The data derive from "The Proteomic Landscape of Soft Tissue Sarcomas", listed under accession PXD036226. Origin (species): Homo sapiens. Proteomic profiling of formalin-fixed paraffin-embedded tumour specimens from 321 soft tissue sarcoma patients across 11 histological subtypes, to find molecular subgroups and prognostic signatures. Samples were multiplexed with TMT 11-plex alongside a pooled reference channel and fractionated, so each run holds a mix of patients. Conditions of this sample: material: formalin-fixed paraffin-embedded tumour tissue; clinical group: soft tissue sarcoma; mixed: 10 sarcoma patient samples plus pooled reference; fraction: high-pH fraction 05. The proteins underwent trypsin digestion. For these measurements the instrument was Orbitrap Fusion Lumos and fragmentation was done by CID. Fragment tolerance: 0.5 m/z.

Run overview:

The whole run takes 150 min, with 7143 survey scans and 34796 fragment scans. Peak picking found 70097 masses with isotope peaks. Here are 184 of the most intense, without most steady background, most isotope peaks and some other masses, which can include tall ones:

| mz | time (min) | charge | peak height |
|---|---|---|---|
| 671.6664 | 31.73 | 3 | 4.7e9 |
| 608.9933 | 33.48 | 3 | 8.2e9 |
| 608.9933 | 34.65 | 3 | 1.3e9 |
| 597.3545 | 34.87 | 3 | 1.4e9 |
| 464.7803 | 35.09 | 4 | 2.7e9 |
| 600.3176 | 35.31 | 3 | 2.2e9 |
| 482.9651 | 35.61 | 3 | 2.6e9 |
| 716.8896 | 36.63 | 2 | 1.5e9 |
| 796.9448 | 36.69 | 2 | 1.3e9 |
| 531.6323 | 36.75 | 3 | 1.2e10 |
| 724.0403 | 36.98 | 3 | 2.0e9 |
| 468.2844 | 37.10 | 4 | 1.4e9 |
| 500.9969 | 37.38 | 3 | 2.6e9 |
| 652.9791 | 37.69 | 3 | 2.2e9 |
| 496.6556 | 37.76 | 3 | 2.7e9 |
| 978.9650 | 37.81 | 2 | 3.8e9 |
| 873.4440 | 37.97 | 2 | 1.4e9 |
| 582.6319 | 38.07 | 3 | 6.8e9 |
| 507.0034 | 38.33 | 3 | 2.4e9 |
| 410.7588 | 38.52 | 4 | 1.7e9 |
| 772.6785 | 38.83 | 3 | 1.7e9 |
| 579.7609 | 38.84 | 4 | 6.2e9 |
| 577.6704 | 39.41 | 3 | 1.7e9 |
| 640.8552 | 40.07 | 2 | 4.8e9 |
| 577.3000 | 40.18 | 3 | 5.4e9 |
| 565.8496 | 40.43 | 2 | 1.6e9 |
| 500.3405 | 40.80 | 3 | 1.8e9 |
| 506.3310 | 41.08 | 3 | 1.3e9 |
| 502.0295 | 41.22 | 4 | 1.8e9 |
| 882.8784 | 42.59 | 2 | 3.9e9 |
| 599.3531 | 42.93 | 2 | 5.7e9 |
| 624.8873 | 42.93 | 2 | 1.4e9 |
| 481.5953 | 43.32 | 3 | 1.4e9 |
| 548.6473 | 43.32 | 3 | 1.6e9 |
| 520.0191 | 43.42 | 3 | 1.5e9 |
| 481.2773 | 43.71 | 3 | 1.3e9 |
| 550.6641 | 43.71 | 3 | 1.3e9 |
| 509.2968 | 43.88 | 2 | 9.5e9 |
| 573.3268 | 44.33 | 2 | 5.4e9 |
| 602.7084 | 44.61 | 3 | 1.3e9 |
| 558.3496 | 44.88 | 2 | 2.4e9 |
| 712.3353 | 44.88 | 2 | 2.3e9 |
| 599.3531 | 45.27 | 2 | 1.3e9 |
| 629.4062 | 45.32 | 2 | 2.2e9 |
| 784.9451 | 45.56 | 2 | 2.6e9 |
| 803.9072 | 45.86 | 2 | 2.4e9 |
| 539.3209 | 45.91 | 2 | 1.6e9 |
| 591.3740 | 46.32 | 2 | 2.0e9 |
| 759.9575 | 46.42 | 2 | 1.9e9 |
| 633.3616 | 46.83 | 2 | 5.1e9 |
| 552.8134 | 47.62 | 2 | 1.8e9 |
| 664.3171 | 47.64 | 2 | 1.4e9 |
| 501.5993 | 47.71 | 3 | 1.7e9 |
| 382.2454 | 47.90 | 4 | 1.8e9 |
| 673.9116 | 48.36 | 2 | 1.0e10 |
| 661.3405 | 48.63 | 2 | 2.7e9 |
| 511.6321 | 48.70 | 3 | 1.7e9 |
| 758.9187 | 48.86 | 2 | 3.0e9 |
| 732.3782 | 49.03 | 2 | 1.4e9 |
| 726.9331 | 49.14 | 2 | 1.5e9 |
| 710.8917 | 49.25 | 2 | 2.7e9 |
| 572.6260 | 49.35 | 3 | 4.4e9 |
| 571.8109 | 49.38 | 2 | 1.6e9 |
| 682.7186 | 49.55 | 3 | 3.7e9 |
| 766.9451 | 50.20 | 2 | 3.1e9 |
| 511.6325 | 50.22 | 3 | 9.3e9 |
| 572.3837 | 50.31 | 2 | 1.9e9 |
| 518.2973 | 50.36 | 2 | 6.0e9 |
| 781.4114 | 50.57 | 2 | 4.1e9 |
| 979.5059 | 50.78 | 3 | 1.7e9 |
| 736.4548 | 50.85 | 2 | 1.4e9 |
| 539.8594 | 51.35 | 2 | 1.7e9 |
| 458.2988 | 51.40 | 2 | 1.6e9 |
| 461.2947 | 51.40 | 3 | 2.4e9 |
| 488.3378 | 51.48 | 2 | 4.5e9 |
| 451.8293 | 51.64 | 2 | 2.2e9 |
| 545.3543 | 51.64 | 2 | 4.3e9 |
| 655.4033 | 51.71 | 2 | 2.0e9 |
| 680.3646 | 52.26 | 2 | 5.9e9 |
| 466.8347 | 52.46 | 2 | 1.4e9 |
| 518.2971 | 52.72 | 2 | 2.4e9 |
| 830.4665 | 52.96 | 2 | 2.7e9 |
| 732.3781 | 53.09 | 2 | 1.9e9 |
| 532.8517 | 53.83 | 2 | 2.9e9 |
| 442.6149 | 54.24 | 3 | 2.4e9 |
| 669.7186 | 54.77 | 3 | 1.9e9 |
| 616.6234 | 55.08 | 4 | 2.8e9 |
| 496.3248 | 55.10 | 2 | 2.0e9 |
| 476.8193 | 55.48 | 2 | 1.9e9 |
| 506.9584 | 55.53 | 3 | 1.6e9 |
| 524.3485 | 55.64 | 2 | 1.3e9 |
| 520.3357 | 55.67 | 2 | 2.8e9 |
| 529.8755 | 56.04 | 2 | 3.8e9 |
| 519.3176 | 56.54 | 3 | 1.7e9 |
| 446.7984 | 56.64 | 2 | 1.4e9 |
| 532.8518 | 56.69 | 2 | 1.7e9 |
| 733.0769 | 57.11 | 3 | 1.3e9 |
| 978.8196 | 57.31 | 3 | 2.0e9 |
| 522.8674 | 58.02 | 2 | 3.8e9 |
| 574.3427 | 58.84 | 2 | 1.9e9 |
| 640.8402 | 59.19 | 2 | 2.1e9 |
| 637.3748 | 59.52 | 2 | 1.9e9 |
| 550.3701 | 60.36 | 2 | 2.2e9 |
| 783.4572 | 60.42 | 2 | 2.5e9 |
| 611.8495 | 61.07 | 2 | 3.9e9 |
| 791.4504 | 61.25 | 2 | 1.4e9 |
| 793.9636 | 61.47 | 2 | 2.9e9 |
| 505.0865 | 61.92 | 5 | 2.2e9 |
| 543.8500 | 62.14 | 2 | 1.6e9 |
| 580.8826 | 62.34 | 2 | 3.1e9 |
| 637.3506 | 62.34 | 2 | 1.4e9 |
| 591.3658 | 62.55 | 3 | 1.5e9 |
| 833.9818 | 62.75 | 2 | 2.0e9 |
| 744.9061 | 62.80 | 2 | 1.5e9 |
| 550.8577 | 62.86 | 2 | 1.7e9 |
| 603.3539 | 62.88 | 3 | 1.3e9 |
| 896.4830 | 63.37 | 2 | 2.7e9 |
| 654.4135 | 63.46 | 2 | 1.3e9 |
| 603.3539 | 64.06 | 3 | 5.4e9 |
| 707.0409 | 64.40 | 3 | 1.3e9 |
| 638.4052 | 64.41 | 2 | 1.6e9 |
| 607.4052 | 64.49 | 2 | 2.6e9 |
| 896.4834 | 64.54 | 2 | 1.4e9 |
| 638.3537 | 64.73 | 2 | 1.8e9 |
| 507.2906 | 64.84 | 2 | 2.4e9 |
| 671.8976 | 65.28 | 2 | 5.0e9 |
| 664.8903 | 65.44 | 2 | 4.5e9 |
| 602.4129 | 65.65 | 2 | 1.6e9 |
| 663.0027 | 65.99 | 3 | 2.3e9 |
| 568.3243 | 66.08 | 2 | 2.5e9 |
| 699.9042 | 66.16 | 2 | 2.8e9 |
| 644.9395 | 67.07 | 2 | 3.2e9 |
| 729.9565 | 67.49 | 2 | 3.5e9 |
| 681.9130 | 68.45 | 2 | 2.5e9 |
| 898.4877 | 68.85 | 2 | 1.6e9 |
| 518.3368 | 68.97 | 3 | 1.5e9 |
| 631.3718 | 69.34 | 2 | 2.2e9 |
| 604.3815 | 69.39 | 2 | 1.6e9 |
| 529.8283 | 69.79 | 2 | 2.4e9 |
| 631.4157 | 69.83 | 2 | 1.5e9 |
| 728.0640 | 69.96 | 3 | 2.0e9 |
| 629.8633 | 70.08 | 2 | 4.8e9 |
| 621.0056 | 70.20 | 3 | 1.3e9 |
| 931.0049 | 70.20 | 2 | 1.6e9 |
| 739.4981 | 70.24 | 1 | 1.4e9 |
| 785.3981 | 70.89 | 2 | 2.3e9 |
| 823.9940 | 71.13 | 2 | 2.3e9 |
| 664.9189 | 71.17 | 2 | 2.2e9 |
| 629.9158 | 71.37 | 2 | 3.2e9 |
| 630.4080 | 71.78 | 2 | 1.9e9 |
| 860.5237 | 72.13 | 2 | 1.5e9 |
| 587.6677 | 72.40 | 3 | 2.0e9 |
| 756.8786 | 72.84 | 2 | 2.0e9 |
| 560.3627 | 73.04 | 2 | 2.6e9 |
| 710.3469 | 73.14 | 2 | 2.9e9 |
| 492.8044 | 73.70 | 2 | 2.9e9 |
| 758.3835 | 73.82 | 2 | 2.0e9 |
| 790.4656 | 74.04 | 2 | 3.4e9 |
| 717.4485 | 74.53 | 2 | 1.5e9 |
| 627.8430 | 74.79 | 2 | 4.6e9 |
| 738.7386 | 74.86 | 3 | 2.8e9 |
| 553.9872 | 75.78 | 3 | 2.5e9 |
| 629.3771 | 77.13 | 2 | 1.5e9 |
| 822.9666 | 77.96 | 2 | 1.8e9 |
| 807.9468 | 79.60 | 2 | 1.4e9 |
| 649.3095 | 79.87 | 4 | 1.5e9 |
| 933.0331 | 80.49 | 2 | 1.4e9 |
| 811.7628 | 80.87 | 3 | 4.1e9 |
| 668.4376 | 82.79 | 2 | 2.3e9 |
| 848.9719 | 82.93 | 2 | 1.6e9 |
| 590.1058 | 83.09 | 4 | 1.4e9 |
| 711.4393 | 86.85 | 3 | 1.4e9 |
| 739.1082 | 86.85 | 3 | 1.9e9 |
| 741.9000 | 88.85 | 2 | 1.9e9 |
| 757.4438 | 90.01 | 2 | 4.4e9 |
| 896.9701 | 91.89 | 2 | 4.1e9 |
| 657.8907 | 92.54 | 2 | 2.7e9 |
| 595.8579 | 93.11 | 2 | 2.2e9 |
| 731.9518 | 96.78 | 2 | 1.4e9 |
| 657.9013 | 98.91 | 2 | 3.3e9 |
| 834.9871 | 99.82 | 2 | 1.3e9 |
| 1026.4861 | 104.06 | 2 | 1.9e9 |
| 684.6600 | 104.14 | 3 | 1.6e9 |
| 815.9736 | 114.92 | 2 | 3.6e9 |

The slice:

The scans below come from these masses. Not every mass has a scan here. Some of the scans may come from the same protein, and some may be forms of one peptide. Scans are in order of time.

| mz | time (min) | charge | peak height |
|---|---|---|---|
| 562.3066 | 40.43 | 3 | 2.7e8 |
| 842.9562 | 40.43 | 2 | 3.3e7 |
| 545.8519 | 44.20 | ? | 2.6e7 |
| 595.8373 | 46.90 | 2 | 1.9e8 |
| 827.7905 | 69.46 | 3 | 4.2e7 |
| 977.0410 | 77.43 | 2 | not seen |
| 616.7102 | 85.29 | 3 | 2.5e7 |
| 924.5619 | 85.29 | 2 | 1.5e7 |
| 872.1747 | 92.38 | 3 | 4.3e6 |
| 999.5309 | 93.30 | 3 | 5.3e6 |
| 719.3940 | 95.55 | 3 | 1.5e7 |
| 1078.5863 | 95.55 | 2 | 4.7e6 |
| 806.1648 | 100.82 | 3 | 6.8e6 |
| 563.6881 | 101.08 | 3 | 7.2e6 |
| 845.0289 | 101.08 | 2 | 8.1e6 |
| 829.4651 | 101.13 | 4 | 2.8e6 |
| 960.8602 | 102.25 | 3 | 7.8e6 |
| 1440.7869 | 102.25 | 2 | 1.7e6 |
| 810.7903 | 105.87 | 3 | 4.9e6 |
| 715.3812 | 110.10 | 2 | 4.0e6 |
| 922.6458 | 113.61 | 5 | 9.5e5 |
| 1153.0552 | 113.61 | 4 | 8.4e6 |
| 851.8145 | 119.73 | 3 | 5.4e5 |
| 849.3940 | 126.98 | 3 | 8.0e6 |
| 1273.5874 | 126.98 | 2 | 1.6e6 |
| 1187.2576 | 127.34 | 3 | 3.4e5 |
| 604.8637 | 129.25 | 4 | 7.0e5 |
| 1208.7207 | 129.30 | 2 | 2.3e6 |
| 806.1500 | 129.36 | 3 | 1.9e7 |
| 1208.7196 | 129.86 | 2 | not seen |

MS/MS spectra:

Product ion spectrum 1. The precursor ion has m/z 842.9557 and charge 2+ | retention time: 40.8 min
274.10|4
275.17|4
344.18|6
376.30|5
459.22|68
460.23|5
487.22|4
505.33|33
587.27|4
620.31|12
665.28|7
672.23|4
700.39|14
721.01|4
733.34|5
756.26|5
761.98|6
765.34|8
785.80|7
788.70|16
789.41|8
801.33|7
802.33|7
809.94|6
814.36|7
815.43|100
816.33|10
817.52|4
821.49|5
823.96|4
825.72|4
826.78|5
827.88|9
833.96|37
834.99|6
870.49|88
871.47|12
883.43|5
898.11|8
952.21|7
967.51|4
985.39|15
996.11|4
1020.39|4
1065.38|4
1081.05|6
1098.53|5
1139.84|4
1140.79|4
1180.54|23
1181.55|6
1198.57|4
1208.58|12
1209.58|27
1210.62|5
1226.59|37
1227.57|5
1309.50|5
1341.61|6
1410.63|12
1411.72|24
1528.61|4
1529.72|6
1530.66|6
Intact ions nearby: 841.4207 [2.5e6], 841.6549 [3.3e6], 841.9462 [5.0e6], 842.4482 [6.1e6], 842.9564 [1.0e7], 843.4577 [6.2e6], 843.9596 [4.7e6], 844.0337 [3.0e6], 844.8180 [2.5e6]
ID: (+229.16)-NN(+0.98)QIDHIDEK(+229.16)
Est. probability: 0.98
Annotated peaks: 344.18 -> b1, 376.30 -> y1, 459.22 -> b2, 460.23 -> b2 isotope, 487.22 -> y2-H2O, 505.33 -> y2, 587.27 -> b3, 620.31 -> y3, 700.39 -> b4, 733.34 -> y4, 815.43 -> b5, 816.33 -> b5 isotope, 833.96 -> parent-H2O++, 870.49 -> y5, 871.47 -> y5 isotope, 967.51 -> y6-H2O, 985.39 -> y6, 1065.38 -> b7, 1098.53 -> y7, 1180.54 -> b8, 1181.55 -> b8 isotope, 1208.58 -> y8-H2O, 1209.58 -> y8-NH3, 1210.62 -> y8-NH3 isotope, 1226.59 -> y8, 1227.57 -> y8 isotope, 1309.50 -> b9, 1341.61 -> y9

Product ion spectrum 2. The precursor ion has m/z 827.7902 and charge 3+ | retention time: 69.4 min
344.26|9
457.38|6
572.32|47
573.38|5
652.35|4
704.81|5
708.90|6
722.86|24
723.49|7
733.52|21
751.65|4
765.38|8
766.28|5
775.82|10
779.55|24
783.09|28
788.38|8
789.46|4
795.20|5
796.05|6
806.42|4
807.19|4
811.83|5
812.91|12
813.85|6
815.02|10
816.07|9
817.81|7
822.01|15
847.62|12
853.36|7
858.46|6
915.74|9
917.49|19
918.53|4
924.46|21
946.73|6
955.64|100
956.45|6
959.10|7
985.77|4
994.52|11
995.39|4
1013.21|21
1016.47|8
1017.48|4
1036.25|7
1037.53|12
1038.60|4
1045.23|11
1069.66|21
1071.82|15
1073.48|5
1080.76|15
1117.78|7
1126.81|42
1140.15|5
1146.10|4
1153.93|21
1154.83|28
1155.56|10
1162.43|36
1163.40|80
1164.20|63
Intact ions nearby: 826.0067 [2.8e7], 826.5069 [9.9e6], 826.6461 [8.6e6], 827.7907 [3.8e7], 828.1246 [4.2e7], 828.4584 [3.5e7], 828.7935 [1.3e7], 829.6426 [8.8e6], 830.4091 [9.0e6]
ID: none found

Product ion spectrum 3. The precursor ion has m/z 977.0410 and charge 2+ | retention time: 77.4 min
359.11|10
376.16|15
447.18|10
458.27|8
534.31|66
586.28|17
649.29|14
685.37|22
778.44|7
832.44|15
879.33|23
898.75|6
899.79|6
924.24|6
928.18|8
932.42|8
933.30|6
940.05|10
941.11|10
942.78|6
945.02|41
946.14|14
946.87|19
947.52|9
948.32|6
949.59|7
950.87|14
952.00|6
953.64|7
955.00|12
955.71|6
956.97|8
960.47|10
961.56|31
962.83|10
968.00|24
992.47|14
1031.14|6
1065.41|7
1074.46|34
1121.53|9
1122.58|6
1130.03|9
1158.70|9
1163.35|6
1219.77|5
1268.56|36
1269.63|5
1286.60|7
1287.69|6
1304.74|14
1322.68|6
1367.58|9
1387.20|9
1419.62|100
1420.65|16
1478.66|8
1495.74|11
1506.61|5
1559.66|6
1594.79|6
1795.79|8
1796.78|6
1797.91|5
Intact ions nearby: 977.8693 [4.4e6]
ID: (+229.16)-EVQVFEITEN(+0.98)SAK(+229.16)
Est. probability: 0.99
Annotated peaks: 359.11 -> b1, 376.16 -> y1, 447.18 -> y2, 458.27 -> b2, 534.31 -> y3, 586.28 -> b3, 649.29 -> y4, 685.37 -> b4, 778.44 -> y5, 832.44 -> b5, 879.33 -> y6, 961.56 -> b6, 968.00 -> parent-H2O++, 992.47 -> y7, 1074.46 -> b7, 1121.53 -> y8, 1122.58 -> y8 isotope, 1268.56 -> y9, 1269.63 -> y9 isotope, 1286.60 -> b9-H2O, 1304.74 -> b9, 1367.58 -> y10, 1419.62 -> b10, 1420.65 -> b10 isotope, 1495.74 -> y11, 1506.61 -> b11, 1559.66 -> b12-H2O, 1594.79 -> y12

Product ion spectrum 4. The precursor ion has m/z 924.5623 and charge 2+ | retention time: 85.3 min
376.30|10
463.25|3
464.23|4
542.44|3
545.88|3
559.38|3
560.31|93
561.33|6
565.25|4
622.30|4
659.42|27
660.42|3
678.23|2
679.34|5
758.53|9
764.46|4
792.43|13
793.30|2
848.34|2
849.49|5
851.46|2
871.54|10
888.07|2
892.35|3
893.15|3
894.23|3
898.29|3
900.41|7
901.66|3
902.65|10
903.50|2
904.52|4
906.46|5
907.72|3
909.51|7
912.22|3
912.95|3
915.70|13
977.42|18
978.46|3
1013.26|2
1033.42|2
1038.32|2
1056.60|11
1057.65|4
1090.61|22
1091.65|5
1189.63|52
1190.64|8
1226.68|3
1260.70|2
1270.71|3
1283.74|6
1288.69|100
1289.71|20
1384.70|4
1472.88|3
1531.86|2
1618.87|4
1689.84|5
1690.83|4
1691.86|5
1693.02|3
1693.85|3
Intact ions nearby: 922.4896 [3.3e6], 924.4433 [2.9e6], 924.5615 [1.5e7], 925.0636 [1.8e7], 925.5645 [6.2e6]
ID: (+229.16)-SFTGGLGQLVVPSK(+229.16)
Est. probability: 0.99
Annotated peaks: 376.30 -> y1, 463.25 -> y2, 464.23 -> b2, 560.31 -> y3, 561.33 -> y3 isotope, 565.25 -> b3, 622.30 -> b4, 659.42 -> y4, 660.42 -> y4 isotope, 679.34 -> b5, 758.53 -> y5, 764.46 -> a6, 792.43 -> b6, 793.30 -> b6 isotope, 849.49 -> b7, 871.54 -> y6, 915.70 -> parent-H2O++, 977.42 -> b8, 978.46 -> b8 isotope, 1056.60 -> y8, 1057.65 -> y8 isotope, 1090.61 -> b9, 1091.65 -> b9 isotope, 1189.63 -> b10, 1190.64 -> b10 isotope, 1226.68 -> y10, 1260.70 -> a11, 1270.71 -> b11-H2O, 1283.74 -> y11, 1288.69 -> b11, 1289.71 -> b11 isotope, 1472.88 -> b13, 1531.86 -> y13

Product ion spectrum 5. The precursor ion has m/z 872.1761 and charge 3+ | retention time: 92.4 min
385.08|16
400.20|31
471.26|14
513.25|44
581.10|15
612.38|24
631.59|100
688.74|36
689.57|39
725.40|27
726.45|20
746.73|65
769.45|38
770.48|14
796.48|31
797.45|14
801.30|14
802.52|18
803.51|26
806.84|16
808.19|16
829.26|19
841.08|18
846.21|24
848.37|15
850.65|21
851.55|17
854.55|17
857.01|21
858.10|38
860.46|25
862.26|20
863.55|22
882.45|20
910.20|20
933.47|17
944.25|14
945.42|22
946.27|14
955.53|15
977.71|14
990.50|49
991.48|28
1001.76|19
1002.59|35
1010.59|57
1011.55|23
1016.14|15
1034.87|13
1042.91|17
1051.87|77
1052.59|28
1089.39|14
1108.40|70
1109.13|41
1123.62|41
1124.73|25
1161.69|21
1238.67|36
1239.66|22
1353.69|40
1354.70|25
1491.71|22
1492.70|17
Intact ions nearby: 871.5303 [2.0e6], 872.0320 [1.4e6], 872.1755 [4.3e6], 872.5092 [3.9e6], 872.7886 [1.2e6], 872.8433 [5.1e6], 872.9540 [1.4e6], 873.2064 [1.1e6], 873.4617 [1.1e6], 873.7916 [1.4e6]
ID: (+229.16)-QLINALQIN(+0.98)N(+0.98)TAVGHALVLPAGR
Est. probability: 0.95
Annotated peaks: 400.20 -> y4, 471.26 -> b2, 513.25 -> y5, 581.10 -> y12++, 612.38 -> y6, 631.59 -> y13++, 688.74 -> y14++, 725.40 -> y7, 746.73 -> y15++, 769.45 -> b5, 770.48 -> b5 isotope, 796.48 -> y8, 797.45 -> y8 isotope, 854.55 -> a6, 882.45 -> b6, 910.20 -> b15++, 933.47 -> y9, 945.42 -> b16++, 990.50 -> y10, 991.48 -> y10 isotope, 1010.59 -> b7, 1011.55 -> b7 isotope, 1016.14 -> y20++, 1051.87 -> b18++, 1108.40 -> b19++, 1123.62 -> b8, 1124.73 -> b8 isotope, 1238.67 -> b9, 1239.66 -> b9 isotope, 1353.69 -> b10, 1354.70 -> b10 isotope, 1491.71 -> y15, 1492.70 -> y15 isotope

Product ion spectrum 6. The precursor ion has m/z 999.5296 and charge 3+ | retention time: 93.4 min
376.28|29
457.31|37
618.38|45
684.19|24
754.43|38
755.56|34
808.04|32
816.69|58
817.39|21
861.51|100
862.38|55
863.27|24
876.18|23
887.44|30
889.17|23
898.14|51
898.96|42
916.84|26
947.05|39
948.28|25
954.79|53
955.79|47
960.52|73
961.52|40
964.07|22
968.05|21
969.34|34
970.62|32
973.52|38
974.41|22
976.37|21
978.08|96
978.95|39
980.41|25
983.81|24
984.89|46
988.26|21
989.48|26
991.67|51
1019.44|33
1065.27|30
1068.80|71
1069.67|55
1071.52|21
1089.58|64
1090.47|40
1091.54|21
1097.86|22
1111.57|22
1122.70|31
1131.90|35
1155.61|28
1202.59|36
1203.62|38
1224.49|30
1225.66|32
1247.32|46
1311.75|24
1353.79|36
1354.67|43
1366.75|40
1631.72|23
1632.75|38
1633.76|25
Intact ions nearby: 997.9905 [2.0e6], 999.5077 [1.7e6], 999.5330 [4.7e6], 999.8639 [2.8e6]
ID: (+229.16)-NIPTVNENLEN(+0.98)YYLEVN(+0.98)QLEK(+229.16)
Est. probability: 0.35
Alternatives: (+229.16)-NIPTVNEN(+0.98)LENYYLEVN(+0.98)QLEK(+229.16) (confidence 0.15); (+229.16)-NIPTVNENLEN(+0.98)YYLEVNQ(+0.98)LEK(+229.16) (confidence 0.15); (+229.16)-NIPTVN(+0.98)ENLENYYLEVN(+0.98)QLEK(+229.16) (confidence 0.10)
The fragments leave the site open.
Annotated peaks (top candidate): 376.28 -> y1, 457.31 -> b2, 618.38 -> y3, 754.43 -> b5, 816.69 -> b12++, 861.51 -> y5, 862.38 -> y5 isotope, 887.44 -> y12++, 889.17 -> b13-H2O++, 898.14 -> b13++, 954.79 -> b14++, 960.52 -> y6, 961.52 -> y6 isotope, 980.41 -> b7-NH3, 1019.44 -> b15++, 1065.27 -> y15++, 1068.80 -> b16++, 1071.52 -> y7-H2O, 1089.58 -> y7, 1090.47 -> y7 isotope, 1111.57 -> b8, 1202.59 -> y8, 1353.79 -> b10, 1631.72 -> b12

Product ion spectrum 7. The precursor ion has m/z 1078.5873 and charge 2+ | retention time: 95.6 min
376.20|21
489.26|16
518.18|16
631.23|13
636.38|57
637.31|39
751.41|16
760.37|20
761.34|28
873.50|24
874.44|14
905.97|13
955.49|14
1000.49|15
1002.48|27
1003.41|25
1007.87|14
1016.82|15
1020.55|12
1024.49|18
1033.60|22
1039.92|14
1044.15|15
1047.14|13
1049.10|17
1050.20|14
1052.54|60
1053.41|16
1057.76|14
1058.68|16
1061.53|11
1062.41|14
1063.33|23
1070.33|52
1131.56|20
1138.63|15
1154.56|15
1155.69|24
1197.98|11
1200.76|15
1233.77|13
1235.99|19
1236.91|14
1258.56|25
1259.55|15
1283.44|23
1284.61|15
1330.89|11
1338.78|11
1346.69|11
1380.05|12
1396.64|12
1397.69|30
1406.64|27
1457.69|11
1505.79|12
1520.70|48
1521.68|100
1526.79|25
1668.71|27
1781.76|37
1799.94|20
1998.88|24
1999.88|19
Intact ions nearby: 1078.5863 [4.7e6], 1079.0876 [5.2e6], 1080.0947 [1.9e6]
ID: (+229.16)-QC(+57.02)IELEQQFDFLK(+229.16)
Est. probability: 0.99
Annotated peaks: 376.20 -> y1, 489.26 -> y2, 518.18 -> b2, 631.23 -> b3, 636.38 -> y3, 751.41 -> y4, 760.37 -> b4, 873.50 -> b5, 874.44 -> b5 isotope, 1002.48 -> b6, 1154.56 -> y7, 1258.56 -> b8, 1259.55 -> b8 isotope, 1396.64 -> y9, 1520.70 -> b10

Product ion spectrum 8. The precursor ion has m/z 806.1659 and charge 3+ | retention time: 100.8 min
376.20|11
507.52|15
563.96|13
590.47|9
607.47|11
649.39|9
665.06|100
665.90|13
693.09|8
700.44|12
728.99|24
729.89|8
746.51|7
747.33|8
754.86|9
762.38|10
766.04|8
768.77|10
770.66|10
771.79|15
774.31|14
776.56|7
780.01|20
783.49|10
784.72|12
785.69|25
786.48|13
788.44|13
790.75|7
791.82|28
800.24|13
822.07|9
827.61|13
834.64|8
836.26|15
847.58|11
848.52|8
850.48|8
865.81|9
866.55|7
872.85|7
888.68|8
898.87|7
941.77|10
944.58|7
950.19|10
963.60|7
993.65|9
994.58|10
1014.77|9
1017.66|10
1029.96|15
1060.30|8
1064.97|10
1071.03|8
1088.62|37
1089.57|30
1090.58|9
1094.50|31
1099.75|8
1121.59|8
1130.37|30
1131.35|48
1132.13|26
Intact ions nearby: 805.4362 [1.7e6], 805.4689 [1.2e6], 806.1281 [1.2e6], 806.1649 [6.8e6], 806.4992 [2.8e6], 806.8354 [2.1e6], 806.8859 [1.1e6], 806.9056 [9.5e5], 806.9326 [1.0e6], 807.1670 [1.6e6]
ID: no peptide assigned

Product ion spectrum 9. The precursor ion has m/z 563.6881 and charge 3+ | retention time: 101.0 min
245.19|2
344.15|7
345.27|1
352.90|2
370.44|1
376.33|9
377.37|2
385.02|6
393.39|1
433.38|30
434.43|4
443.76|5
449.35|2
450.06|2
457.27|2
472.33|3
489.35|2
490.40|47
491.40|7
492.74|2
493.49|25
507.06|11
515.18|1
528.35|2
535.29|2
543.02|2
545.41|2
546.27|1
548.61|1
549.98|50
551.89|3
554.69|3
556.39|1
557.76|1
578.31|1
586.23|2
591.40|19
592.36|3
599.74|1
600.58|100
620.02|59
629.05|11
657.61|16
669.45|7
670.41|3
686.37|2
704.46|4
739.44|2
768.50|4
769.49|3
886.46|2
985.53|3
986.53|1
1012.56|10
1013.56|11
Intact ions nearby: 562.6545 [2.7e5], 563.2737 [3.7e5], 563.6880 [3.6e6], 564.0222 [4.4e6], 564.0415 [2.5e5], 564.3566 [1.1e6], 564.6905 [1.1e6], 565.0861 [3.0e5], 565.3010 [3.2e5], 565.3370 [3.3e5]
ID: (+229.16)-VPQ(+0.98)IAFVITGGK(+229.16)
Est. probability: 0.85
Annotated peaks: 352.90 -> y5++, 376.33 -> y1, 377.37 -> y1 isotope, 433.38 -> y2, 434.43 -> y2 isotope, 443.76 -> b6++, 472.33 -> y3-H2O, 490.40 -> y3, 491.40 -> y3 isotope, 493.49 -> b7++, 549.98 -> b8++, 591.40 -> y4, 592.36 -> y4 isotope, 600.58 -> b9++, 620.02 -> b10-H2O++, 629.05 -> b10++, 657.61 -> b11++, 704.46 -> y5, 886.46 -> b6, 985.53 -> b7, 986.53 -> b7 isotope

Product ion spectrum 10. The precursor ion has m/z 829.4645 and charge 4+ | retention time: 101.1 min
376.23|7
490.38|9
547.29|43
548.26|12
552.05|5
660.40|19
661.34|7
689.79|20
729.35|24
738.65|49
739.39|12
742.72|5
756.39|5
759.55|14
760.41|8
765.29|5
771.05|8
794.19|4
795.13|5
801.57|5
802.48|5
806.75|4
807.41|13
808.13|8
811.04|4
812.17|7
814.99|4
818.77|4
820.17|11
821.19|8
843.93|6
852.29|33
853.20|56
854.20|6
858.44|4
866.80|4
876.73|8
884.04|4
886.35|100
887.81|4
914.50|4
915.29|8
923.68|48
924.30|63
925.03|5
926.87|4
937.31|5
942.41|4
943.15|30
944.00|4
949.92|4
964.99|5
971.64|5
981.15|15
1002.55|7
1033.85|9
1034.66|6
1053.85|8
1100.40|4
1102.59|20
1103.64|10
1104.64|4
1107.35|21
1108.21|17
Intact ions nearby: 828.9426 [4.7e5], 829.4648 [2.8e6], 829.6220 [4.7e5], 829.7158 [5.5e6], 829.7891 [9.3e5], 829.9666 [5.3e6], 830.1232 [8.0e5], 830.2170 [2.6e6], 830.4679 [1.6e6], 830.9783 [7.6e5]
ID: (+229.16)-EFIYYADVK(+229.16)DPEHFPFVVLGNK(+229.16)
Est. probability: 0.99
Annotated peaks: 376.23 -> y1, 490.38 -> y2, 547.29 -> y3, 548.26 -> y3 isotope, 660.40 -> y4, 661.34 -> y4 isotope, 738.65 -> b14+++, 759.55 -> y5, 760.41 -> y5 isotope, 771.05 -> b15+++, 807.41 -> y12++, 852.29 -> b10++, 853.20 -> b17+++, 858.44 -> y6, 923.68 -> b19+++, 964.99 -> b12++, 1033.85 -> b13++, 1102.59 -> y8, 1103.64 -> y8 isotope, 1107.35 -> b14++

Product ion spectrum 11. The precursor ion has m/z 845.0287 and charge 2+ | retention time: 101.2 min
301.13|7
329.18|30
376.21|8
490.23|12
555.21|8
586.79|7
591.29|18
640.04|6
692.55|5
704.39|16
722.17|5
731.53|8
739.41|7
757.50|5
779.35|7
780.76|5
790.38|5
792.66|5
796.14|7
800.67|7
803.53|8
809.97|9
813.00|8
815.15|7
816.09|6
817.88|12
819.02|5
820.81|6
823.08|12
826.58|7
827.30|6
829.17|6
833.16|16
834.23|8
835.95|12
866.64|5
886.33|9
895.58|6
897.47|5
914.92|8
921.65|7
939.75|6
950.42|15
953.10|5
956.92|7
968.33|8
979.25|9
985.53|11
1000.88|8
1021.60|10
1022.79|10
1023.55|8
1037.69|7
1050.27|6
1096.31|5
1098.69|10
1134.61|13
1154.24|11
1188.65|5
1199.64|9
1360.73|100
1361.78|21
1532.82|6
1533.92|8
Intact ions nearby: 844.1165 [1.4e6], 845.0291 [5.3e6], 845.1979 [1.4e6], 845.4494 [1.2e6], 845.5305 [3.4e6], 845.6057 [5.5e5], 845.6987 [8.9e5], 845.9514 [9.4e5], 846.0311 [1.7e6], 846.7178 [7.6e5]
Same neutral mass as scan 9, at another charge and at about the same time. Shared peaks include scan 9's b6, b7, y1, y3, y4 and y5.
ID: (+229.16)-VPQ(+0.98)IAFVITGGK(+229.16)
Est. probability: 0.98
Annotated peaks: 301.13 -> a1, 329.18 -> b1, 376.21 -> y1, 490.23 -> y3, 555.21 -> b3, 591.29 -> y4, 704.39 -> y5, 739.41 -> b5, 803.53 -> y6, 835.95 -> parent-H2O++, 886.33 -> b6, 950.42 -> y7, 985.53 -> b7, 1021.60 -> y8, 1098.69 -> b8, 1134.61 -> y9, 1199.64 -> b9, 1360.73 -> y11, 1361.78 -> y11 isotope

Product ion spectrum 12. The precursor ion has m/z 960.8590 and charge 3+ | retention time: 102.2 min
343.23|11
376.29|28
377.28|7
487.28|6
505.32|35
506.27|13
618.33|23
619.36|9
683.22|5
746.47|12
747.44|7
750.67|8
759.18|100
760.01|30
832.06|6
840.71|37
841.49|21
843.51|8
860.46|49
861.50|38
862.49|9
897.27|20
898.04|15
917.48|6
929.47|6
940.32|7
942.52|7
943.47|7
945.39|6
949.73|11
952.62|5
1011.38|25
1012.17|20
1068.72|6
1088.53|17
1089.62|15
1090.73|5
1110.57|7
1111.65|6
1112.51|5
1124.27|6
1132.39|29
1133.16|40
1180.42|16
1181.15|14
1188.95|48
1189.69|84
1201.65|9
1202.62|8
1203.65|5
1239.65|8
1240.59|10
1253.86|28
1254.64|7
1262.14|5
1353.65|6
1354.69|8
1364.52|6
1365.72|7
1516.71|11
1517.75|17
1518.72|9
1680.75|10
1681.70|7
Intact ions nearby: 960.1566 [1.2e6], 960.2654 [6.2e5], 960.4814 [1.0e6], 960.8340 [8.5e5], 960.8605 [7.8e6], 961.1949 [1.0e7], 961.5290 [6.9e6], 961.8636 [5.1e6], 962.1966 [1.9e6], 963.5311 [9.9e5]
ID: (+229.16)-IPTVNENLENYYLEVNQLEK(+229.16)
Est. probability: 0.99
Annotated peaks: 343.23 -> b1, 376.29 -> y1, 377.28 -> y1 isotope, 487.28 -> y2-H2O, 505.32 -> y2, 506.27 -> y2 isotope, 618.33 -> y3, 619.36 -> y3 isotope, 746.47 -> y4, 747.44 -> y4 isotope, 759.18 -> b11++, 840.71 -> b12++, 843.51 -> y5-NH3, 860.46 -> y5, 897.27 -> b13++, 952.62 -> b14-H2O++, 1011.38 -> b15++, 1088.53 -> y7, 1089.62 -> y7 isotope, 1110.57 -> b8, 1111.65 -> b8 isotope, 1132.39 -> b17++, 1188.95 -> b18++, 1201.65 -> y8, 1202.62 -> y8 isotope, 1239.65 -> b9, 1353.65 -> b10, 1516.71 -> b11

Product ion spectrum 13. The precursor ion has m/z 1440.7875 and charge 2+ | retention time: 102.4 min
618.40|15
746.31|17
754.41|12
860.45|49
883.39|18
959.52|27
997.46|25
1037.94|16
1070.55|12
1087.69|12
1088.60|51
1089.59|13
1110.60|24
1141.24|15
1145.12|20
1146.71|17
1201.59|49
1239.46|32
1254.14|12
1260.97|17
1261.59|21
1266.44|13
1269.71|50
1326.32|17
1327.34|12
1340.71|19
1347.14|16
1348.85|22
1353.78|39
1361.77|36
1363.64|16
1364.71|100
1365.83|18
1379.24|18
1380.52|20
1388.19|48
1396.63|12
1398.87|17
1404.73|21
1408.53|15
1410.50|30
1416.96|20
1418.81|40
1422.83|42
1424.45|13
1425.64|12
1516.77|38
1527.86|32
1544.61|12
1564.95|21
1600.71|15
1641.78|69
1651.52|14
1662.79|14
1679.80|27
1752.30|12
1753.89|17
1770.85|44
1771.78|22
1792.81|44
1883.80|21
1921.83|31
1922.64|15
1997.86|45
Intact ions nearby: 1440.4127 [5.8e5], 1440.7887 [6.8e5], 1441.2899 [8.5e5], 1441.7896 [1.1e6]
The same neutral mass as scan 12, in a different charge state and at about the same time. The peaks in common include scan 12's b9, b10, b11, y3, y4, y5, y7 and y8.
ID: (+229.16)-IPTVNENLENYYLEVNQLEK(+229.16)
Est. probability: 0.99
Annotated peaks: 618.40 -> y3, 746.31 -> y4, 754.41 -> b5, 860.45 -> y5, 883.39 -> b6, 959.52 -> y6, 997.46 -> b7, 1070.55 -> y7-H2O, 1088.60 -> y7, 1089.59 -> y7 isotope, 1110.60 -> b8, 1201.59 -> y8, 1239.46 -> b9, 1269.71 -> y19++, 1353.78 -> b10, 1364.71 -> y9, 1365.83 -> y9 isotope, 1516.77 -> b11, 1527.86 -> y10, 1641.78 -> y11, 1662.79 -> b12-NH3, 1679.80 -> b12, 1753.89 -> y12-NH3, 1770.85 -> y12, 1771.78 -> y12 isotope, 1792.81 -> b13, 1883.80 -> y13, 1921.83 -> b14, 1922.64 -> b14 isotope, 1997.86 -> y14

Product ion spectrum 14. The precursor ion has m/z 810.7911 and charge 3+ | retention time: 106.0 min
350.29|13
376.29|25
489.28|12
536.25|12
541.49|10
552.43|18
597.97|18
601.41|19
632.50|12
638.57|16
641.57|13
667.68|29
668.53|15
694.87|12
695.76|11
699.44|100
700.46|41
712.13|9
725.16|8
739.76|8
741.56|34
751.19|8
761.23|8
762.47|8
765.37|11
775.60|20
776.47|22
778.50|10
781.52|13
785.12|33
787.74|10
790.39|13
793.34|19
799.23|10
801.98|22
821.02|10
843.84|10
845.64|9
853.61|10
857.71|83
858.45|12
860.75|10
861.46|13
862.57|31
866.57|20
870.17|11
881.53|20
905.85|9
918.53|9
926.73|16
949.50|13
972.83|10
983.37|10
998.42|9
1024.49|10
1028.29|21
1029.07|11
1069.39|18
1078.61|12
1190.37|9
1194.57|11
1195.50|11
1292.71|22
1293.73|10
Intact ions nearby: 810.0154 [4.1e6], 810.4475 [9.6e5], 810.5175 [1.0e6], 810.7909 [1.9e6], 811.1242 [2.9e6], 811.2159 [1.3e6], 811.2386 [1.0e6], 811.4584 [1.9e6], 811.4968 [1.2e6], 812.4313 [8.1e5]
ID: (+229.16)-DLGQFYAGLSAESYPIIK(+229.16)
Est. probability: 0.99
Annotated peaks: 350.29 -> y4++, 376.29 -> y1, 489.28 -> y2, 597.97 -> b9++, 632.50 -> b10-H2O++, 641.57 -> b10++, 699.44 -> y4, 700.46 -> y4 isotope, 739.76 -> y12++, 741.56 -> b12++, 785.12 -> b13++, 790.39 -> b5, 821.02 -> y13++, 857.71 -> b14-H2O++, 862.57 -> y5, 866.57 -> b14++, 949.50 -> y6, 1024.49 -> b7, 1028.29 -> b17++, 1078.61 -> y7, 1194.57 -> b9

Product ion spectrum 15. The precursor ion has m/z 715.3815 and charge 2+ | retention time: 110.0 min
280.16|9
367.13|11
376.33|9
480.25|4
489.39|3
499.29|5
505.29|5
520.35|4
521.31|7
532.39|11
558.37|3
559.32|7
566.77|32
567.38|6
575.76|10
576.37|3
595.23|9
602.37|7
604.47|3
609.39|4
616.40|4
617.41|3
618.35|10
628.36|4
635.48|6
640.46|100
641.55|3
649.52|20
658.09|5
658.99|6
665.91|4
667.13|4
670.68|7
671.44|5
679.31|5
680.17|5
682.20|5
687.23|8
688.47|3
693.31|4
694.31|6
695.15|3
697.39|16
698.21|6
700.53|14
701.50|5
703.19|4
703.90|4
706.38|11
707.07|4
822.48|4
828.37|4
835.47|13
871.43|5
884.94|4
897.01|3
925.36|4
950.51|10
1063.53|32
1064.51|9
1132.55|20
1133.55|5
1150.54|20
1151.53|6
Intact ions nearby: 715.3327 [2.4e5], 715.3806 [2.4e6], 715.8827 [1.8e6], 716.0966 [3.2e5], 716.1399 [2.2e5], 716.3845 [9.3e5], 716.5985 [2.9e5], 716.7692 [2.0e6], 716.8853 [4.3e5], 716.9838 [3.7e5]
ID: (+229.16)-SLEYLDLSFN
Est. probability: 0.99
Annotated peaks: 280.16 -> y2, 367.13 -> y3, 480.25 -> y4, 559.32 -> b3, 595.23 -> y5, 694.31 -> a4, 706.38 -> parent-H2O++, 835.47 -> b5, 871.43 -> y7, 950.51 -> b6, 1063.53 -> b7, 1064.51 -> b7 isotope, 1132.55 -> b8-H2O, 1133.55 -> b8-H2O isotope, 1150.54 -> b8, 1151.53 -> b8 isotope

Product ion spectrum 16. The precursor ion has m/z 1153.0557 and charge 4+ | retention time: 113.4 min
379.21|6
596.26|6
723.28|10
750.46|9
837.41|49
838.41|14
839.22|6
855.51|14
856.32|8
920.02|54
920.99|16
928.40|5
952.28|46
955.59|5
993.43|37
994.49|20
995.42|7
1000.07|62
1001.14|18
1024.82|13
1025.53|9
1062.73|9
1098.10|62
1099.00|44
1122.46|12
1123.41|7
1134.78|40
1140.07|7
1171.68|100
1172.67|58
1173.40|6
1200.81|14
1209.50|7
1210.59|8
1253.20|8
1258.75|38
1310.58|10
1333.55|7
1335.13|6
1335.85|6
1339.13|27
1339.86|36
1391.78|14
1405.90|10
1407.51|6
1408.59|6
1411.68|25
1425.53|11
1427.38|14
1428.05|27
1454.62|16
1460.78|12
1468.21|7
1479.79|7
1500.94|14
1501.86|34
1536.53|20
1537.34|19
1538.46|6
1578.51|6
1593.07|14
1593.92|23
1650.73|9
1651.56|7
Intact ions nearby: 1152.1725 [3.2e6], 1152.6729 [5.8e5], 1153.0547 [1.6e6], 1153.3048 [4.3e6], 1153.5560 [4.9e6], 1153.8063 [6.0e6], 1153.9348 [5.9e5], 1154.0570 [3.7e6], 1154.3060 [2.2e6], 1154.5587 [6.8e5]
ID: (+229.16)-DK(+229.16)C(+57.02)PC(+57.02)C(+57.02)YGPLEC(+57.02)PVFPTELAFALDTSEGVNQDTFGR
Est. probability: 0.99
Annotated peaks: 379.21 -> y3, 723.28 -> y6, 750.46 -> b8++, 837.41 -> y7, 838.41 -> y7 isotope, 855.51 -> b10++, 920.02 -> b11++, 993.43 -> y9, 994.49 -> y9 isotope, 1000.07 -> b12++, 1098.10 -> b14++, 1122.46 -> y10, 1123.41 -> y10 isotope, 1134.78 -> y21++, 1171.68 -> b15++, 1209.50 -> y11, 1310.58 -> y12, 1335.13 -> b18++, 1391.78 -> b19++, 1407.51 -> y13-H2O, 1425.53 -> y13, 1427.38 -> b20++, 1500.94 -> b21++, 1536.53 -> b22++, 1593.07 -> b23++, 1650.73 -> b24++

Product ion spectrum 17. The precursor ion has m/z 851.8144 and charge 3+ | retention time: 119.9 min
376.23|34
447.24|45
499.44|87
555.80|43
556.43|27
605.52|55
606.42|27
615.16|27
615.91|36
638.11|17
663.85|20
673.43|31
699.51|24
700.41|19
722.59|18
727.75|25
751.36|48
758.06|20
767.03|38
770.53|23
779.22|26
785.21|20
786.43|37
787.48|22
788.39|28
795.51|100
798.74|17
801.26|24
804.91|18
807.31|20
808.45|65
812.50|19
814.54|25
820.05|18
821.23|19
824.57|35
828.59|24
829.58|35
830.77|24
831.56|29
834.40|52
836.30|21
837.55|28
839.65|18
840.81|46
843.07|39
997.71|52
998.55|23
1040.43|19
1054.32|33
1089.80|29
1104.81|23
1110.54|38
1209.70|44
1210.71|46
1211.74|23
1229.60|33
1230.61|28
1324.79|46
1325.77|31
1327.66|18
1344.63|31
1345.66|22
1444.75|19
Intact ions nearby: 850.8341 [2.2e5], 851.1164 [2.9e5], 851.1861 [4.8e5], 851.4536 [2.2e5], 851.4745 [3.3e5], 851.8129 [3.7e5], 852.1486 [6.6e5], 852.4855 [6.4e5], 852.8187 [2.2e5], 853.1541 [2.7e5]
ID: (+229.16)-QLEVINAIVDPSGSLDLLTGNR
Est. probability: 0.90
Annotated peaks: 447.24 -> y4, 615.16 -> y12++, 663.85 -> y13-H2O++, 673.43 -> y6, 699.51 -> b4, 722.59 -> y14++, 779.22 -> y15++, 788.39 -> y7, 795.51 -> b5-NH3, 812.50 -> b5, 814.54 -> y16++, 997.71 -> b17++, 1054.32 -> b18++, 1089.80 -> y21-H2O++, 1104.81 -> b19++, 1110.54 -> b8, 1209.70 -> b9, 1229.60 -> y12, 1230.61 -> y12 isotope, 1324.79 -> b10, 1325.77 -> b10 isotope, 1327.66 -> y13-NH3, 1344.63 -> y13, 1345.66 -> y13 isotope

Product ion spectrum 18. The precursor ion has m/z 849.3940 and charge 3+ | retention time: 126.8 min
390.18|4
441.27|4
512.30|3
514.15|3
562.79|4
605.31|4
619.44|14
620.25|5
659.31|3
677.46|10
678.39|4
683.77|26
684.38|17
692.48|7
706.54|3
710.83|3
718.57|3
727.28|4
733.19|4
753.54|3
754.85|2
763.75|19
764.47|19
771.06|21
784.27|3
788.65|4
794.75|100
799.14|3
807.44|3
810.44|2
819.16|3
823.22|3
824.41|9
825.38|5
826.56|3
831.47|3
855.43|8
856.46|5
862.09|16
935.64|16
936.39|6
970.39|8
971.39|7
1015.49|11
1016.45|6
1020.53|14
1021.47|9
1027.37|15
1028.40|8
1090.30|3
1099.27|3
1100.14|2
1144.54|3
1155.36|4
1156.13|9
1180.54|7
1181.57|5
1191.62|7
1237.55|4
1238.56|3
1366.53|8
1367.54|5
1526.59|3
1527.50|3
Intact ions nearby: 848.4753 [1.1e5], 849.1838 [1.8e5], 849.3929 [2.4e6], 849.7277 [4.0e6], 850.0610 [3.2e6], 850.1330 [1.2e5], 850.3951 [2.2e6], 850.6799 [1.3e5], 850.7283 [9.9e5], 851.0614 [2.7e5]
ID: (+229.16)-C(+57.02)PC(+57.02)C(+57.02)YGPLEC(+57.02)PVFPTELAF
Est. probability: 0.90
Annotated peaks: 390.18 -> b1, 619.44 -> b8++, 659.31 -> y6-H2O, 677.46 -> y6, 678.39 -> y6 isotope, 683.77 -> b9++, 754.85 -> b10-H2O++, 763.75 -> b10++, 807.44 -> b4, 824.41 -> y7, 825.38 -> y7 isotope, 862.09 -> b12++, 935.64 -> b13++, 970.39 -> b5, 1020.53 -> y9, 1021.47 -> y9 isotope, 1027.37 -> b6, 1028.40 -> b6 isotope, 1180.54 -> y10, 1181.57 -> y10 isotope, 1237.55 -> b8, 1238.56 -> b8 isotope, 1366.53 -> b9, 1367.54 -> b9 isotope, 1526.59 -> b10, 1527.50 -> b10 isotope

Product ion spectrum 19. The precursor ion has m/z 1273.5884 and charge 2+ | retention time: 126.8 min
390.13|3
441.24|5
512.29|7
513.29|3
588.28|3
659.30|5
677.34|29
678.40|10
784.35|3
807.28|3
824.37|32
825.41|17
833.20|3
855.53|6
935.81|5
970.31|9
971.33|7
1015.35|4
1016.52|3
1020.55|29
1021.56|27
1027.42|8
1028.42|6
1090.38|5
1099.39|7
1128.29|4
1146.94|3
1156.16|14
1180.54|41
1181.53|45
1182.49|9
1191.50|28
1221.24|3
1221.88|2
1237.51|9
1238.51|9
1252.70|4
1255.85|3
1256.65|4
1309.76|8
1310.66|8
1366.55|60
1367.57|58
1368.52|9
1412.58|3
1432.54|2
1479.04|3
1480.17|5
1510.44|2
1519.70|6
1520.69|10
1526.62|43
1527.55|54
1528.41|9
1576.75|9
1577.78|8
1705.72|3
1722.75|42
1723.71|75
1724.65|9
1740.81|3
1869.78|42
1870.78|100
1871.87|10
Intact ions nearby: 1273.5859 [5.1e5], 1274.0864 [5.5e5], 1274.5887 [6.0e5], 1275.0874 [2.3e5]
Same neutral mass as scan 18, in a different charge state and at about the same time. Recurring here: that scan's b6, b8, b9, b10, y6, y7, y9 and y10.
ID: (+229.16)-C(+57.02)PC(+57.02)C(+57.02)YGPLEC(+57.02)PVFPTELAF
Est. probability: 0.99
Annotated peaks: 390.13 -> b1, 659.30 -> y6-H2O, 677.34 -> y6, 678.40 -> y6 isotope, 807.28 -> b4, 824.37 -> y7, 825.41 -> y7 isotope, 970.31 -> b5, 971.33 -> b5 isotope, 1020.55 -> y9, 1027.42 -> b6, 1028.42 -> b6 isotope, 1180.54 -> y10, 1237.51 -> b8, 1366.55 -> b9, 1367.57 -> b9 isotope, 1519.70 -> y13, 1526.62 -> b10, 1576.75 -> y14, 1577.78 -> y14 isotope, 1705.72 -> b12-NH3, 1722.75 -> b12, 1869.78 -> b13

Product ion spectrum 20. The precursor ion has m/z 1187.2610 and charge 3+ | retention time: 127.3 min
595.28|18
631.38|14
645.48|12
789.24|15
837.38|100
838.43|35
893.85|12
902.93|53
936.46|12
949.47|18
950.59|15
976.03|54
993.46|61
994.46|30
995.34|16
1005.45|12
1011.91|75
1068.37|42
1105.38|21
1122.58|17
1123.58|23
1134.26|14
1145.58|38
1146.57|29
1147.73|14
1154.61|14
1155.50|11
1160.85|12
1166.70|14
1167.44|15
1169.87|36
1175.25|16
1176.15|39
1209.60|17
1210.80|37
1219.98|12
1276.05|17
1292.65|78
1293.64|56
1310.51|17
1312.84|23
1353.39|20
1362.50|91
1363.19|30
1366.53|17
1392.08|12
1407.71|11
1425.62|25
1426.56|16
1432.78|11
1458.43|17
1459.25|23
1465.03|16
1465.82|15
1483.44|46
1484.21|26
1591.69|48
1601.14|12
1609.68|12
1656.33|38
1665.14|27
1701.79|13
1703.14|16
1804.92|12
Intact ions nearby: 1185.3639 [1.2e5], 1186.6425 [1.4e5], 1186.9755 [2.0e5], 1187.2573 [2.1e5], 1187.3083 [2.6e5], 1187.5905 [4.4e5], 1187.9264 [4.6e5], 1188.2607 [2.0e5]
Compared with scan 16, the neutral mass is about 1049.43 Da lighter. The peaks in common include scan 16's y7, y9, y10, y11, y12 and y13. Shifted by that mass, divided by the ion's charge: scan 16's b21++ to 976.03 (b15++ here), b22++ to 1011.91 (b16++ here), b23++ to 1068.37 (b17++ here).
ID: (+229.16)-YGPLEC(+57.02)PVFPTELAFALDTSEGVNQDTFGR
Est. probability: 0.90
Annotated peaks: 595.28 -> y5, 837.38 -> y7, 838.43 -> y7 isotope, 936.46 -> y8, 949.47 -> b6, 976.03 -> b15++, 993.46 -> y9, 994.46 -> y9 isotope, 1011.91 -> b16++, 1068.37 -> b17++, 1122.58 -> y10, 1145.58 -> b8, 1146.57 -> b8 isotope, 1176.15 -> b19++, 1209.60 -> y11, 1210.80 -> b20-H2O++, 1292.65 -> b9, 1293.64 -> b9 isotope, 1310.51 -> y12, 1312.84 -> b22++, 1353.39 -> b23-H2O++, 1362.50 -> b23++, 1425.62 -> y13, 1426.56 -> y13 isotope, 1483.44 -> b25++, 1591.69 -> b27++, 1609.68 -> y15, 1665.14 -> b28++

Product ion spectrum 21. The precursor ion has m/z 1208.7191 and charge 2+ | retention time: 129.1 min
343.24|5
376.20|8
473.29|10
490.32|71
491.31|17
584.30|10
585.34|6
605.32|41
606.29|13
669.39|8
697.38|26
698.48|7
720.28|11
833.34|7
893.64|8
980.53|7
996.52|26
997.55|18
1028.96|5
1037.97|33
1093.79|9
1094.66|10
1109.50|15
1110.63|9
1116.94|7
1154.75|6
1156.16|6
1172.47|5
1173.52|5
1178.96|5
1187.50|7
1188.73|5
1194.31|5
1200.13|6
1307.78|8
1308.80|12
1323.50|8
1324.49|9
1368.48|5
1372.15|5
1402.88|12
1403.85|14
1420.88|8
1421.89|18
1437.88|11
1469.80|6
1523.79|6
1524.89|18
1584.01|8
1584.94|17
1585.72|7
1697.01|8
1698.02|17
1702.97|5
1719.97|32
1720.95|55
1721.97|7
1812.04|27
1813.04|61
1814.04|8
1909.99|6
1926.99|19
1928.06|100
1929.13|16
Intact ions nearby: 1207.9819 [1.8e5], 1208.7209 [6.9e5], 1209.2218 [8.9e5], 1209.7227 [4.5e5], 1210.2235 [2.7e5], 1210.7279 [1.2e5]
ID: (+229.16)-LPSGLPVSLLTLYLDN(+0.98)NK(+229.16)
Est. probability: 0.95
Annotated peaks: 343.24 -> b1, 376.20 -> y1, 473.29 -> y2-NH3, 490.32 -> y2, 491.31 -> y2 isotope, 584.30 -> b4, 605.32 -> y3, 606.29 -> y3 isotope, 669.39 -> a5, 697.38 -> b5, 698.48 -> b5 isotope, 720.28 -> y4, 833.34 -> y5, 893.64 -> b7, 980.53 -> b8, 996.52 -> y6, 997.55 -> y6 isotope, 1037.97 -> y17++, 1093.79 -> b9, 1109.50 -> y7, 1110.63 -> y7 isotope, 1307.78 -> b11, 1402.88 -> b12-H2O, 1403.85 -> b12-NH3, 1420.88 -> b12, 1523.79 -> y11, 1584.01 -> b13, 1697.01 -> b14, 1702.97 -> y13-NH3, 1719.97 -> y13, 1812.04 -> b15, 1909.99 -> b16-NH3, 1926.99 -> b16

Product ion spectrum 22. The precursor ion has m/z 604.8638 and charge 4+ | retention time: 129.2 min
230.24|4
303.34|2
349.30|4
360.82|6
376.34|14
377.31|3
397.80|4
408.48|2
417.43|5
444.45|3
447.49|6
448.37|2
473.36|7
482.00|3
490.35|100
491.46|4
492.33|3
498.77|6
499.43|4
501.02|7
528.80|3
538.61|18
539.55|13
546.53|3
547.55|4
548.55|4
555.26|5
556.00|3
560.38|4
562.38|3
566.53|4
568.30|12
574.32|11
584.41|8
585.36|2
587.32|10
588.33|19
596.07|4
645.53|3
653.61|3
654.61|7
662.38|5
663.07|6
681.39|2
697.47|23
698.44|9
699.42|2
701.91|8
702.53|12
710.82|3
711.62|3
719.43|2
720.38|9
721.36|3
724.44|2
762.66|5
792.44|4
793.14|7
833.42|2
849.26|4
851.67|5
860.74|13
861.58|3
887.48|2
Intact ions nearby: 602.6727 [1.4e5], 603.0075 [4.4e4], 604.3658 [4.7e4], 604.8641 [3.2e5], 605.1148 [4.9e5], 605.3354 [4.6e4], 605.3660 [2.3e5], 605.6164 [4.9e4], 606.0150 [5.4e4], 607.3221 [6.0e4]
Same neutral mass as scan 21, at another charge and at about the same time. A modification may sit on another residue here, which would move the fragments between the two sites. Recurring here: that scan's b4, b5, y1, y4 and y5.
ID: (+229.16)-LPSGLPVSLLTLYLDNN(+0.98)K(+229.16)
Est. probability: 0.50
Alternatives: (+229.16)-LPSGLPVSLLTLYLDN(+0.98)NK(+229.16) (confidence 0.50)
The fragments leave the site open.
Annotated peaks (top candidate): 376.34 -> y1, 377.31 -> y1 isotope, 538.61 -> b9-H2O++, 584.41 -> b4, 585.36 -> b4 isotope, 587.32 -> y3-H2O, 588.33 -> y3-NH3, 697.47 -> b5, 698.44 -> b5 isotope, 720.38 -> y4, 721.36 -> y4 isotope, 833.42 -> y5, 860.74 -> y13++

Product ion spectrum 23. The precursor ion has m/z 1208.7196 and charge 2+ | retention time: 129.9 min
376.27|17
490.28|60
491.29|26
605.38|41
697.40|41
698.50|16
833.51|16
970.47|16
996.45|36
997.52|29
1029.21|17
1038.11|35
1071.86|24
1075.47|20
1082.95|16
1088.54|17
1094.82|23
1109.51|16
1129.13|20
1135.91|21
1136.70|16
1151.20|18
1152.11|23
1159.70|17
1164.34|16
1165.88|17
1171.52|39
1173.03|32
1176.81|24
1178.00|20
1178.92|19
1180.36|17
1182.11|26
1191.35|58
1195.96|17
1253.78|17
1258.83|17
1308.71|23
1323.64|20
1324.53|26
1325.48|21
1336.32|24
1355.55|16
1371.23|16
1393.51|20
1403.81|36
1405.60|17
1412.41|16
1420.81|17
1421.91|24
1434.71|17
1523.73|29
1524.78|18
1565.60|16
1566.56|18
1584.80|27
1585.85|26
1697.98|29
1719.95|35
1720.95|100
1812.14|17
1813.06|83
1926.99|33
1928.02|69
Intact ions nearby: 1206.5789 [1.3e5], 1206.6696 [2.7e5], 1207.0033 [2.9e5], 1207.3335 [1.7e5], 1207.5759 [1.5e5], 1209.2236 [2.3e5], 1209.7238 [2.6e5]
Same precursor as scan 21. Shared peaks include scan 21's y1, y2, y3, y5, y6, y7, y11 and y13.
ID: (+229.16)-LPSGLPVSLLTLYLDN(+0.98)NK(+229.16)
Est. probability: 0.90
Alternatives: (+229.16)-LPSGLPVSLLTLYLDNN(+0.98)K(+229.16) (confidence 0.05)
The fragments leave the site open.
Annotated peaks (top candidate): 376.27 -> y1, 490.28 -> y2, 491.29 -> y2 isotope, 605.38 -> y3, 697.40 -> b5, 698.50 -> b5 isotope, 833.51 -> y5, 996.45 -> y6, 997.52 -> y6 isotope, 1109.51 -> y7, 1323.64 -> y9, 1420.81 -> b12, 1523.73 -> y11, 1524.78 -> y11 isotope, 1719.95 -> y13, 1812.14 -> b15, 1926.99 -> b16

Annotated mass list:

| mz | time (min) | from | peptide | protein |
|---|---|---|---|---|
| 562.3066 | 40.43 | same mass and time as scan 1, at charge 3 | (+229.16)-NN(+0.98)QIDHIDEK(+229.16) | LUM |
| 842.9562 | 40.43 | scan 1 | (+229.16)-NN(+0.98)QIDHIDEK(+229.16) | LUM |
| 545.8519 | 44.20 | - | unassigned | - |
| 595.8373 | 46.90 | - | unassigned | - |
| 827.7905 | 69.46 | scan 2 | unassigned | - |
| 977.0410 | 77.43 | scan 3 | (+229.16)-EVQVFEITEN(+0.98)SAK(+229.16) | COL6A3 |
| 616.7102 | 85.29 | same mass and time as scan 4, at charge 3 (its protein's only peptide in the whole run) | (+229.16)-SFTGGLGQLVVPSK(+229.16) | TSC22D4 (rests on one peptide) |
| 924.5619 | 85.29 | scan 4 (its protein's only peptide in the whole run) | (+229.16)-SFTGGLGQLVVPSK(+229.16) | TSC22D4 (rests on one peptide) |
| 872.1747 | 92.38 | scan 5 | (+229.16)-QLINALQIN(+0.98)N(+0.98)TAVGHALVLPAGR | COL6A3 |
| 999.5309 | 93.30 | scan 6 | (+229.16)-NIPTVNENLEN(+0.98)YYLEVN(+0.98)QLEK(+229.16) (only a guess) | LUM, if the peptide is right |
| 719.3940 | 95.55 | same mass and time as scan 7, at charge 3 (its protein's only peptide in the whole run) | (+229.16)-QC(+57.02)IELEQQFDFLK(+229.16) | DRAP1 (rests on one peptide) |
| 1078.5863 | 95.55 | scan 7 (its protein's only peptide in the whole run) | (+229.16)-QC(+57.02)IELEQQFDFLK(+229.16) | DRAP1 (rests on one peptide) |
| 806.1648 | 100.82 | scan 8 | unassigned | - |
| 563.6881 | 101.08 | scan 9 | (+229.16)-VPQ(+0.98)IAFVITGGK(+229.16) | COL6A3 |
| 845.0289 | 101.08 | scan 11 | (+229.16)-VPQ(+0.98)IAFVITGGK(+229.16) | COL6A3 |
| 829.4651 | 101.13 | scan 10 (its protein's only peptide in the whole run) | (+229.16)-EFIYYADVK(+229.16)DPEHFPFVVLGNK(+229.16) | RAB9B (rests on one peptide) |
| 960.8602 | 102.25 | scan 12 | (+229.16)-IPTVNENLENYYLEVNQLEK(+229.16) | LUM |
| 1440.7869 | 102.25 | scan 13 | (+229.16)-IPTVNENLENYYLEVNQLEK(+229.16) | LUM |
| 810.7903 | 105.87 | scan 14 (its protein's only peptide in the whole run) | (+229.16)-DLGQFYAGLSAESYPIIK(+229.16) | EPM2AIP1 (rests on one peptide) |
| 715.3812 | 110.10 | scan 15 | (+229.16)-SLEYLDLSFN | LUM |
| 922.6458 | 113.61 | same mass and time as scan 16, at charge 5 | (+229.16)-DK(+229.16)C(+57.02)PC(+57.02)C(+57.02)YGPLEC(+57.02)PVFPTELAFALDTSEGVNQDTFGR | COL6A3 |
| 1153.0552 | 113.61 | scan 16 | (+229.16)-DK(+229.16)C(+57.02)PC(+57.02)C(+57.02)YGPLEC(+57.02)PVFPTELAFALDTSEGVNQDTFGR | COL6A3 |
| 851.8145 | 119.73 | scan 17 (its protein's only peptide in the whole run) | (+229.16)-QLEVINAIVDPSGSLDLLTGNR | CEP170B (rests on one peptide) |
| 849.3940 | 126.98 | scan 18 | (+229.16)-C(+57.02)PC(+57.02)C(+57.02)YGPLEC(+57.02)PVFPTELAF | COL6A3 |
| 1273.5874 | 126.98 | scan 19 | (+229.16)-C(+57.02)PC(+57.02)C(+57.02)YGPLEC(+57.02)PVFPTELAF | COL6A3 |
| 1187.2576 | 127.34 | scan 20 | (+229.16)-YGPLEC(+57.02)PVFPTELAFALDTSEGVNQDTFGR | COL6A3 |
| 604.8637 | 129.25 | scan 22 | (+229.16)-LPSGLPVSLLTLYLDNN(+0.98)K(+229.16) (site uncertain) | LUM |
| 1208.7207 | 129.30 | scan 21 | (+229.16)-LPSGLPVSLLTLYLDN(+0.98)NK(+229.16) | LUM |
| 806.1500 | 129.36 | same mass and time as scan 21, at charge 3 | (+229.16)-LPSGLPVSLLTLYLDN(+0.98)NK(+229.16) | LUM |
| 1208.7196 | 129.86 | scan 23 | (+229.16)-LPSGLPVSLLTLYLDN(+0.98)NK(+229.16) (site uncertain) | LUM |

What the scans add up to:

- Scans 1, 12, 13, 15, 21, 22 and 23: 4 peptides of Lumican (LUM, P51884). These scans cover residues 75-84, 185-194, 199-216 and 269-288 of its 338 residues. Scan 6 may belong here too.
- Scans 3, 5, 9, 11, 16, 18, 19 and 20: 6 peptides of Collagen alpha-3(VI) chain (COL6A3, P12111). These scans cover residues 1743-1754, 2385-2420, 2550-2572 and 2994-3006 of its 3177 residues.